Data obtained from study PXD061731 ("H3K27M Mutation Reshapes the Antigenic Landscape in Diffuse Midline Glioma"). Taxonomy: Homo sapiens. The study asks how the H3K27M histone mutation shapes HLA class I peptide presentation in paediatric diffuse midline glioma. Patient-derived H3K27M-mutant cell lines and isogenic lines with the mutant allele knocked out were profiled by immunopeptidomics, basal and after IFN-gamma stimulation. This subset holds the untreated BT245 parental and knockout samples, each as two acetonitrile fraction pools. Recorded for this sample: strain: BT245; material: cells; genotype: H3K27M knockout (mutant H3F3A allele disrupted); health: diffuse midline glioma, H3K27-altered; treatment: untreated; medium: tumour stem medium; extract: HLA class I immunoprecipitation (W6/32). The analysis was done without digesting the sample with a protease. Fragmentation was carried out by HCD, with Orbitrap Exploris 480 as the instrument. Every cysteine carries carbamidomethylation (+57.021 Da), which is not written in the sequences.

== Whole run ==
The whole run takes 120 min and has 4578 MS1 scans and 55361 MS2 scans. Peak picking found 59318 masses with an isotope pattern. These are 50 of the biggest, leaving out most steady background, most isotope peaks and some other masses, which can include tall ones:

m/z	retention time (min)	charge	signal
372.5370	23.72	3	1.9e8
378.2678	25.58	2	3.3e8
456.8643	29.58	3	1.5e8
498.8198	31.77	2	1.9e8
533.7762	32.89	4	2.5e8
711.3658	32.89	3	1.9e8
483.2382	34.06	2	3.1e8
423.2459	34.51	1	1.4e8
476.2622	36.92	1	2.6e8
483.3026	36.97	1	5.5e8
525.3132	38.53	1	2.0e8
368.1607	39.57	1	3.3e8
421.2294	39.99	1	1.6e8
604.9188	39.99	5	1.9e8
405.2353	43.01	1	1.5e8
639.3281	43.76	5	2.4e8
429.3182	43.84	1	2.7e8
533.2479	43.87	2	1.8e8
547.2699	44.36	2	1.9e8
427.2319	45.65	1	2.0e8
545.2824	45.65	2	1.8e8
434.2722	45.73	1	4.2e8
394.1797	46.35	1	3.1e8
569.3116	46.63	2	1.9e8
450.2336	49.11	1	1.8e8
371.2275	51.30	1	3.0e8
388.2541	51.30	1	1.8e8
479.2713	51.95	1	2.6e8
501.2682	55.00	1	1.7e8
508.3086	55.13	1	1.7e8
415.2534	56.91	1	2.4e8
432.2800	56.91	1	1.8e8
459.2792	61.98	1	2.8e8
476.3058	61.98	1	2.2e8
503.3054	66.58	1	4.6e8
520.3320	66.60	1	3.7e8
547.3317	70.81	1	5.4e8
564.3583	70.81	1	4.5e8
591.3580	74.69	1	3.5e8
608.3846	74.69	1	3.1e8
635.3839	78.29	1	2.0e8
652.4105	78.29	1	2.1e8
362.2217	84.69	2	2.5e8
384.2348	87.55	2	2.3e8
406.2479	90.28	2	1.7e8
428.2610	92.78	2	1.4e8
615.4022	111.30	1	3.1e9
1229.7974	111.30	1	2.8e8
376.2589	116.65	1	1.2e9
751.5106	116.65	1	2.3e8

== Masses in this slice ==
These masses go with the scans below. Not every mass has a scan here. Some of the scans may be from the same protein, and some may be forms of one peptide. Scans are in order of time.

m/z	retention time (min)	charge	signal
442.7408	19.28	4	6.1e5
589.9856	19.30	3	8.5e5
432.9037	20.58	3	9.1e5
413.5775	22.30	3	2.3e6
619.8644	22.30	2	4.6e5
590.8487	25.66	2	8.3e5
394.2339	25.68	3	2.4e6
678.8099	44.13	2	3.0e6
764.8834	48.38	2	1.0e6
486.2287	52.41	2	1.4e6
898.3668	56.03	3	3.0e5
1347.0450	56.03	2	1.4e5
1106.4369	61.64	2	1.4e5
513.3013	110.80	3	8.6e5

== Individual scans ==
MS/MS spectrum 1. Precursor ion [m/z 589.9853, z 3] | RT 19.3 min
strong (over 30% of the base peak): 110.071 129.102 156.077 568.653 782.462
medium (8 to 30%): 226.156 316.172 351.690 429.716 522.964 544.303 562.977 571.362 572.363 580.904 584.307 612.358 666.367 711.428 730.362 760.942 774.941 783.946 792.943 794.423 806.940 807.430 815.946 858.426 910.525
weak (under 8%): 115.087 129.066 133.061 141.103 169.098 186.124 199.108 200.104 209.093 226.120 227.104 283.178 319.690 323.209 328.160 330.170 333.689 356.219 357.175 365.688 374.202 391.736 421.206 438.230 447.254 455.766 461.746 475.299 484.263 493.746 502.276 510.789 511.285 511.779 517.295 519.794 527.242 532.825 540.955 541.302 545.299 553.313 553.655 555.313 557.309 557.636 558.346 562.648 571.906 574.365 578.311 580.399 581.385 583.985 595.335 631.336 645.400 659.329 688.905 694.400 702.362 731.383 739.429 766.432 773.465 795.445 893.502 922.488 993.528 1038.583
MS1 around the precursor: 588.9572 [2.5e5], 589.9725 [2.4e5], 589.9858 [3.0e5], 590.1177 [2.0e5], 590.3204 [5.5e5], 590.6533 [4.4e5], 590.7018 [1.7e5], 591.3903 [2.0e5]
Peak annotations: imm. H 110.071, b2 129.066, y1 156.077, y3 328.160, b6(2+) 330.170, y6(2+) 356.219, b7-NH3(2+) 357.175, b7(2+) 365.688, y7(2+) 391.736, b8-NH3(2+) 421.206, b8(2+) 429.716, y8-NH3(2+) 447.254, y8(2+) 455.766, y4 484.263, b9(2+) 493.746, y9-H2O(2+) 510.789, y9-NH3(2+) 511.285, y9(2+) 519.794, y10(2+) 555.313, p-CH4SO(3+) 568.653, p-H2O(3+) 583.985, p-NH3(3+) 584.307, y5-NH3 595.335, y5 612.358, a6 631.336, b6 659.329, b7-CH4SO 666.367, y6-NH3 694.400, y6 711.428, b7 730.362, y7 782.462, b8-CH4SO 794.423, b15(2+) 806.940, b8 858.426, y8-NH3 893.502, y8 910.525, b9-CH4SO 922.488, b10-CH4SO 993.528, y9 1038.583
ID: AGNRM(ox)LAQQAVKRTAH
Assignment confidence: 0.99
Source protein: Dolichyl-diphosphooligosaccharide--protein glycosyltransferase subunit 2 (RPN2, P04844)

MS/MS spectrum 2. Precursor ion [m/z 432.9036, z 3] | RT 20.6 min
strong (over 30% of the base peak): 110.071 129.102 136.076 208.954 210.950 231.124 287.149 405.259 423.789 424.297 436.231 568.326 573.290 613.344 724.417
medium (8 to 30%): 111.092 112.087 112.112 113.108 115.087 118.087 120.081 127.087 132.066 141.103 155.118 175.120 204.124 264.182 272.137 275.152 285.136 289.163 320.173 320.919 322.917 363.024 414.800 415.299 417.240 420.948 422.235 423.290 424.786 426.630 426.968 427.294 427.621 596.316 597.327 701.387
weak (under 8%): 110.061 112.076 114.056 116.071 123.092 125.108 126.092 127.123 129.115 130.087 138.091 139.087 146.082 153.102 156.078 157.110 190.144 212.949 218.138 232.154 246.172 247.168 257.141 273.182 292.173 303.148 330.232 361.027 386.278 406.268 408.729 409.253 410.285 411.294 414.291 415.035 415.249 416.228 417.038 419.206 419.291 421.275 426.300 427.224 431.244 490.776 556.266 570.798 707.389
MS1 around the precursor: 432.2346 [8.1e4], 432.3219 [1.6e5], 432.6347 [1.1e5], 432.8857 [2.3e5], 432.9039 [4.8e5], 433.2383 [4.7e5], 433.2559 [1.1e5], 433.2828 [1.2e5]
Peak annotations: imm. H 110.071, imm. R-NH3 112.087, imm. F 120.081, a1 129.115, imm. Y 136.076, y1-H2O 157.110, y1 175.120, internal HF-CO 257.141, y2-NH3 272.137, internal HF 285.136, y4(2+) 287.149, y2 289.163, a2 292.173, b2-NH3 303.148, b2 320.173, a3 405.259, b3-H2O 415.249, b3-NH3 416.228, y3-NH3 419.206, b6-H2O(2+) 422.235, p-NH3(3+) 427.224, b6(2+) 431.244, y3 436.231, y4-NH3 556.266, a4 568.326, y8(2+) 570.798, y4 573.290, b4 596.316, y5 701.387, b5-NH3 707.389, b5 724.417
ID: RYLYKHFNR
Assignment confidence: 0.99
Source protein: Large ribosomal subunit protein mL51 (MRPL51, Q4U2R6)

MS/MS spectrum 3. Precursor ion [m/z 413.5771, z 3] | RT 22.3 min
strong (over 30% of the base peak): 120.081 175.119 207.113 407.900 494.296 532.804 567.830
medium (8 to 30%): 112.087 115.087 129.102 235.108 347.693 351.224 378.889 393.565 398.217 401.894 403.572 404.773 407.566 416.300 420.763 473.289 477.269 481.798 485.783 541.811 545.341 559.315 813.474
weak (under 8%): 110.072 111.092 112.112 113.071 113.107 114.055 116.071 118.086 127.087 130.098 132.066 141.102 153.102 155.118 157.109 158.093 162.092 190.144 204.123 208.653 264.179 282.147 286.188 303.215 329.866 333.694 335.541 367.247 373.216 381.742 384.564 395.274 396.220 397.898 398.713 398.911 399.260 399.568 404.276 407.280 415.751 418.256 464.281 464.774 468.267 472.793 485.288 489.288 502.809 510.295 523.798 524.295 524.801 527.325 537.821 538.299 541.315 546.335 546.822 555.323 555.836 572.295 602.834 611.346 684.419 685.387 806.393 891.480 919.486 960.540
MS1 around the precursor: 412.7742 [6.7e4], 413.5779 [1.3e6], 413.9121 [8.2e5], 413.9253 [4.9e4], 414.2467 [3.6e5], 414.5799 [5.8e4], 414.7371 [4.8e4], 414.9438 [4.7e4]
Peak annotations: imm. R-NH3 112.087, imm. F 120.081, y1-H2O 157.109, y1-NH3 158.093, y1 175.119, a2 207.113, y3(2+) 208.653, b2 235.108, y2-NH3 286.188, y2 303.215, y7(3+) 335.541, b5(2+) 347.693, y5(2+) 351.224, y8(3+) 384.564, p-NH3(3+) 407.900, y3 416.300, y6-NH3(2+) 420.763, y7-NH3(2+) 494.296, y7(2+) 502.809, b8-H2O(2+) 523.798, b8-NH3(2+) 524.295, y4-H2O 527.325, b8(2+) 532.804, y4 545.341, y8-NH3(2+) 567.830, y5-NH3 684.419, b6-NH3 806.393, b7-NH3 919.486
ID: SFFRREIKR
Assignment confidence: 0.99
Source protein: Protein mono-ADP-ribosyltransferase TIPARP (TIPARP, Q7Z3E1)

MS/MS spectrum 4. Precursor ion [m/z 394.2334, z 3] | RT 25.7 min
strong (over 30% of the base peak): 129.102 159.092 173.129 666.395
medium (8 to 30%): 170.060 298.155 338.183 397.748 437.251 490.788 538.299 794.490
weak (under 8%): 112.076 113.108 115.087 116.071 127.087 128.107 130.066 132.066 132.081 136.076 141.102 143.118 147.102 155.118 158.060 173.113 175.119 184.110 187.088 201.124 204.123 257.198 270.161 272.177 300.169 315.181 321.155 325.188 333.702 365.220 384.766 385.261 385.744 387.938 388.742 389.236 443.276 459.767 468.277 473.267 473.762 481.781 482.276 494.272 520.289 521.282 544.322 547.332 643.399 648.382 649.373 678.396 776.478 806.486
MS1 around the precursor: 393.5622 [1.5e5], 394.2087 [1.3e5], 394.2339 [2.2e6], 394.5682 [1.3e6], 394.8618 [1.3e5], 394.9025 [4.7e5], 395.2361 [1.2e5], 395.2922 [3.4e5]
Peak annotations: imm. Y 136.076, imm. W 159.092, a2 173.129, y1 175.119, b2 201.124, internal KK 257.198, internal LW-CO 272.177, internal LW 300.169, internal WK 315.181, y2-NH3 321.155, y5-NH3(2+) 325.188, y5(2+) 333.702, y2 338.183, y8(3+) 365.220, y6-H2O(2+) 388.742, y6-NH3(2+) 389.236, y6(2+) 397.748, y3 437.251, internal WKK 443.276, y7-H2O(2+) 481.781, y7-NH3(2+) 482.276, y7(2+) 490.788, y4-H2O 520.289, y4 538.299, internal WKKT 544.322, y8(2+) 547.332, b5 643.399, y5-H2O 648.382, y5-NH3 649.373, y5 666.395, y6-H2O 776.478, y6 794.490
ID: SLWKKTVYR
Assignment confidence: 0.99
Source protein: UDP-GlcNAc:betaGal beta-1,3-N-acetylglucosaminyltransferase 7 (B3GNT7, Q8NFL0)

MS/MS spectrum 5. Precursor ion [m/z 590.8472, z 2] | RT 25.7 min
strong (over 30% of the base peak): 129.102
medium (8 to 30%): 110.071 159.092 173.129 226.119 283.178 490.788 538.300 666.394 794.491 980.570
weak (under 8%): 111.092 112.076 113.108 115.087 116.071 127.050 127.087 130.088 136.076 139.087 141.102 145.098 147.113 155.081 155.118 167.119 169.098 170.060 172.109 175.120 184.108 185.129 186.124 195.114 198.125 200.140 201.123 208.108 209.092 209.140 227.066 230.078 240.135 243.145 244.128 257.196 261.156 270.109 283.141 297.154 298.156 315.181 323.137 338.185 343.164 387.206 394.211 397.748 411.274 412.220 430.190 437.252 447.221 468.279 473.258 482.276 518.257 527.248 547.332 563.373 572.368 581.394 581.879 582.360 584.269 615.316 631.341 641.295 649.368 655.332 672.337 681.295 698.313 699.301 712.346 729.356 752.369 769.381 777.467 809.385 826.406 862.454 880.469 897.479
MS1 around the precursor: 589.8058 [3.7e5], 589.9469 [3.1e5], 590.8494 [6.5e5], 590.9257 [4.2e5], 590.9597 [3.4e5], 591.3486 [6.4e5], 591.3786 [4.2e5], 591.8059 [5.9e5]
Same neutral mass as scan 4, in a different charge state and at about the same time. The peaks in common include scan 4's y2, y3, y4, y5, y6, y6(2+), y7(2+) and y8(2+).
Peak annotations: imm. Y 136.076, imm. W 159.092, a2 173.129, y1 175.120, b2 201.123, y2 338.185, b3 387.206, y6(2+) 397.748, y3 437.252, y7-NH3(2+) 482.276, y7(2+) 490.788, y4 538.300, y8(2+) 547.332, y5-NH3 649.368, y5 666.394, y6-NH3 777.467, y6 794.491, y7 980.570
ID: SLWKKTVYR
Assignment confidence: 0.99
Source protein: UDP-GlcNAc:betaGal beta-1,3-N-acetylglucosaminyltransferase 7 (B3GNT7, Q8NFL0)

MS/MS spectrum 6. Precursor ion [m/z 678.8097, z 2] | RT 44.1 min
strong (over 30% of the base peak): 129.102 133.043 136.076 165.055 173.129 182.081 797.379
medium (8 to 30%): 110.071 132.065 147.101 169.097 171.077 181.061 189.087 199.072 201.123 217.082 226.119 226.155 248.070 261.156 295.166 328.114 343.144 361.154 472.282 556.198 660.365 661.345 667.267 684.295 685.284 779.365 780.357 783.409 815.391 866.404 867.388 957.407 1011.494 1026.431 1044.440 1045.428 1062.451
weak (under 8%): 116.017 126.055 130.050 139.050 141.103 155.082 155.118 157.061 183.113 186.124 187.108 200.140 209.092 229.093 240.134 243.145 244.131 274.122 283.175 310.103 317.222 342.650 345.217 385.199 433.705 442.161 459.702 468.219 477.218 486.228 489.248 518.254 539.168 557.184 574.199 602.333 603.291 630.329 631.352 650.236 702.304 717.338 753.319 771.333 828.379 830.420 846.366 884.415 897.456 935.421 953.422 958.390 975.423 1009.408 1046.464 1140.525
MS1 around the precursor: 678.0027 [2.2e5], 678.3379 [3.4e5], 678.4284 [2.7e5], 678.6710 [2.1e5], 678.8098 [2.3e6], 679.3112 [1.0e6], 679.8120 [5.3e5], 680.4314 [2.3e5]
Peak annotations: imm. C(cam) 133.043, imm. Y 136.076, y1 182.081, a2 189.087, b2-H2O 199.072, b2 217.082, y2 295.166, b3-H2O 328.114, b6-H2O(2+) 342.650, b6-NH3(2+) 343.144, internal LCS 361.154, b4-H2O 442.161, internal KLCS 489.248, b5-H2O 556.198, b5-NH3 557.184, b6-H2O 684.295, b6-NH3 685.284, b6 702.304, y6 783.409, b7-H2O 797.379, b7 815.391, y7 897.456, b8-H2O 957.407, b8-NH3 958.390, b8 975.423, y8 1011.494, b9-H2O 1044.440, b9-NH3 1045.428, b9 1062.451
ID: ESENNKLCSLY
Assignment confidence: 0.99
Source protein: Transcription factor SOX-6 (SOX6, P35712)

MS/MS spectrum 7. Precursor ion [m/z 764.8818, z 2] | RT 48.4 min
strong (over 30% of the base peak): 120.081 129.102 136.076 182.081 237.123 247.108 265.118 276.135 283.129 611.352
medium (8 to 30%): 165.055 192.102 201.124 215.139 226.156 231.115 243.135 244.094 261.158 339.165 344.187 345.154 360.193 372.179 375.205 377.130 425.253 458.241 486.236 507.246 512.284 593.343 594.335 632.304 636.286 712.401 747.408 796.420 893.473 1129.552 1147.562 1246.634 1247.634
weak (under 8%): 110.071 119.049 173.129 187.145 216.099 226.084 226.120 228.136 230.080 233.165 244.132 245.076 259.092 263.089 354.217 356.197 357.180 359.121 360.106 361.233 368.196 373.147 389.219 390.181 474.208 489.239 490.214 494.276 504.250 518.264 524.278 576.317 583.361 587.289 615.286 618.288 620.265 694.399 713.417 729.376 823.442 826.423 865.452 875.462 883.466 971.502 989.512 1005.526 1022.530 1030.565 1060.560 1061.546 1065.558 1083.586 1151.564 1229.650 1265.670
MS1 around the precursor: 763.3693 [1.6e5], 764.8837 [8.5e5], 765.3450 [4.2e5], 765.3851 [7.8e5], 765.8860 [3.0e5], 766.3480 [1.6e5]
Peak annotations: imm. Y 136.076, y1 182.081, a2 237.123, b2-H2O 247.108, b2 265.118, y2 283.129, internal PKQ 354.217, b3-H2O 360.193, internal LEE 372.179, internal PKQA 425.253, b4-H2O 489.239, b4 507.246, internal PKQAS 512.284, internal PKQASV 611.352, b5 636.286, y7 796.420, y8-H2O 875.462, y8 893.473, b10-H2O 1129.552, b10 1147.562, y10 1151.564, b11 1246.634, b11 isotope 1247.634
ID: YTLEEPKQASVTY
Assignment confidence: 0.99
Source protein: Syndecan-3 (SDC3, O75056)

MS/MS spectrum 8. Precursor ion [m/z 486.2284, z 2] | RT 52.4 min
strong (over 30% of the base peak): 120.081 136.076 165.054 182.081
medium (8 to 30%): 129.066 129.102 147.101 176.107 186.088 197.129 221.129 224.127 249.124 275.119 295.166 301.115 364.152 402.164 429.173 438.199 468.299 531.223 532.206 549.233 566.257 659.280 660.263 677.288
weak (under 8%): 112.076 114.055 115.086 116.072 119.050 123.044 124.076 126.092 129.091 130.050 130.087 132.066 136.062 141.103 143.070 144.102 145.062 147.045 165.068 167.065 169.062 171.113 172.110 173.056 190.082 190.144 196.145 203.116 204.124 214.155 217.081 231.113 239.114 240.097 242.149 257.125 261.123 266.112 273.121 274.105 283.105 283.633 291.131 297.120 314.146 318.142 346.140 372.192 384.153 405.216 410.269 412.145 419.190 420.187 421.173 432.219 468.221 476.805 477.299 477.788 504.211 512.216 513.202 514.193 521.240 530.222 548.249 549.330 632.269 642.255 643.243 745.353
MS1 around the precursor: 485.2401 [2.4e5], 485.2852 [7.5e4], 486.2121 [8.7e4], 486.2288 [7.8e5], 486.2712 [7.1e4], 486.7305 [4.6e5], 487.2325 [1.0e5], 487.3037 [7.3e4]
Peak annotations: imm. F 120.081, imm. Y 136.076, b2-NH3 169.062, y1 182.081, b2 186.088, b3 273.121, y2 295.166, b4 420.187, b5-NH3 531.223, b5 548.249, b6-H2O 659.280, b6-NH3 660.263, b6 677.288
ID: QGSFQELY
Assignment confidence: 0.70
Not ruled out: QQQYELY, probability 0.30
Source protein: Puratrophin-1 (PLEKHG4, Q58EX7), if the peptide is right

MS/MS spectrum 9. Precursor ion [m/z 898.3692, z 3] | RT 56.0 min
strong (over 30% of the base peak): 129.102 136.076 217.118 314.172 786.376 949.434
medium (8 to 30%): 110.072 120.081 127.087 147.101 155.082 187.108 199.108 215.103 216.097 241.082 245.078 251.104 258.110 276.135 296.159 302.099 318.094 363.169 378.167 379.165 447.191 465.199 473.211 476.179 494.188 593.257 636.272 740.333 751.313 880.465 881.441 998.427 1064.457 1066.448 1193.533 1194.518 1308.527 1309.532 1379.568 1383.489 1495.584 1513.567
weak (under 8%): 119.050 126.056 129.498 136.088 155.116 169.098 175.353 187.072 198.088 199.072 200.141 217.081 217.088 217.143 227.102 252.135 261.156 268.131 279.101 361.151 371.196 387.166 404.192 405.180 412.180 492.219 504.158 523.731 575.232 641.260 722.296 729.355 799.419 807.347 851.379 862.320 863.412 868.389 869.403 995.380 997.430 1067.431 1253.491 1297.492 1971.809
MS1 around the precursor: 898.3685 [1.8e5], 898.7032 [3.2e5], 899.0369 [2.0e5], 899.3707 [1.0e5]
Peak annotations: imm. F 120.081, internal GP-CO 127.087, imm. Y 136.076, internal GP 155.082, internal DA 187.072, a2 187.108, internal SQ-H2O 198.088, internal ES-H2O 199.072, y2-H2O 199.108, b2 215.103, internal SQ 216.097, internal ES 217.081, y2 217.118, internal DE 245.078, internal YS 251.104, internal GPP 252.135, internal QE 258.110, internal QF 276.135, y3-H2O 296.159, internal DDA 302.099, y3 314.172, internal SDD 318.094, internal YSQ-H2O 361.151, internal SQF 363.169, y4 371.196, b3 378.167, internal YSQ 379.165, internal FQE-H2O 387.166, internal QFQ 404.192, internal FQE 405.180, b4-H2O 447.191, b4 465.199, internal DYGR 492.219, internal DYSQ 494.188, y10-H2O(2+) 523.731, b5 593.257, y7 729.355, b6 740.333, y8 786.376, b7 868.389, y9 949.434, b8 997.430, y10 1064.457, b9-H2O 1066.448, b9-NH3 1067.431, y23(2+) 1297.492, y12 1308.527, y12 isotope 1309.532, y13 1379.568
ID: VDYSQFQESDDADEDYGRDSGPPT
Assignment confidence: 0.99
Source protein: Nuclear ubiquitous casein and cyclin-dependent kinase substrate 1 (NUCKS1, Q9H1E3)

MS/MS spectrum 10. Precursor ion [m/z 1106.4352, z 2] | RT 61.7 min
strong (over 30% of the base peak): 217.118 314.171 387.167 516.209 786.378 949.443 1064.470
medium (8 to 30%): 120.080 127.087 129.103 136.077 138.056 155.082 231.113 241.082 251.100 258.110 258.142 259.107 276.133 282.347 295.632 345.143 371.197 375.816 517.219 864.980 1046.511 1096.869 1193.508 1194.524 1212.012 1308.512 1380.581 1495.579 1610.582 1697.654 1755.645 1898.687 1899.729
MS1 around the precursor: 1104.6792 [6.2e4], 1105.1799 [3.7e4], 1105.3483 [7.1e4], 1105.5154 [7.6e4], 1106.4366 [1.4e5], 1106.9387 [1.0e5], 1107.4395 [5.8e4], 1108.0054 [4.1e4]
Against scan 9, this peptide measures about 481.23 Da lighter. Recurring here: that scan's y2, y3, y4, y8, y9, y10 and y12. Moved by the same mass: that scan's b6 to 259.107 (b2 here), b7 to 387.167 (b3 here), b8 to 516.209 (b4 here).
Peak annotations: imm. F 120.080, internal GP-CO 127.087, imm. Y 136.077, internal GP 155.082, y2 217.118, a2 231.113, internal QE 258.110, b2 259.107, internal FQ 276.133, y3 314.171, internal QES 345.143, y4 371.197, b3 387.167, b4 516.209, y8 786.378, y9 949.443, y10 1064.470, y11 1193.508, y12 1308.512, b17 1898.687
ID: (pyro)-QFQESDDADEDYGRDSGPPT
Assignment confidence: 0.99
Source protein: Nuclear ubiquitous casein and cyclin-dependent kinase substrate 1 (NUCKS1, Q9H1E3)

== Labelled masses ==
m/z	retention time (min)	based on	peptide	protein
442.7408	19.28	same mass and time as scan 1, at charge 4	AGNRM(ox)LAQQAVKRTAH	RPN2
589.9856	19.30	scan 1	AGNRM(ox)LAQQAVKRTAH	RPN2
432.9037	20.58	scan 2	RYLYKHFNR	MRPL51
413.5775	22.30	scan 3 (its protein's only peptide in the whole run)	SFFRREIKR	TIPARP (rests on one peptide)
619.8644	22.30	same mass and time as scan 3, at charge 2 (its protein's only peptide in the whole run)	SFFRREIKR	TIPARP (rests on one peptide)
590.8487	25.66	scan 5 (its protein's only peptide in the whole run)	SLWKKTVYR	B3GNT7 (rests on one peptide)
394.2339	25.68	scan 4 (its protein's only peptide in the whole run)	SLWKKTVYR	B3GNT7 (rests on one peptide)
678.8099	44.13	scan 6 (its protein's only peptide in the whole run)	ESENNKLCSLY	SOX6 (rests on one peptide)
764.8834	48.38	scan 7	YTLEEPKQASVTY	SDC3
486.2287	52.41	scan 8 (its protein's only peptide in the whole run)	QGSFQELY (uncertain)	PLEKHG4, if the peptide is right (rests on one peptide)
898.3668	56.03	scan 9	VDYSQFQESDDADEDYGRDSGPPT	NUCKS1
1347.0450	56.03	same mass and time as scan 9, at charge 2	VDYSQFQESDDADEDYGRDSGPPT	NUCKS1
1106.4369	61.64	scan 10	(pyro)-QFQESDDADEDYGRDSGPPT	NUCKS1
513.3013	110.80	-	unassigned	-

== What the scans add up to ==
- Scans 9 and 10: 2 peptides of Nuclear ubiquitous casein and cyclin-dependent kinase substrate 1 (NUCKS1, Q9H1E3). These scans cover residues 11-34 of its 243 residues.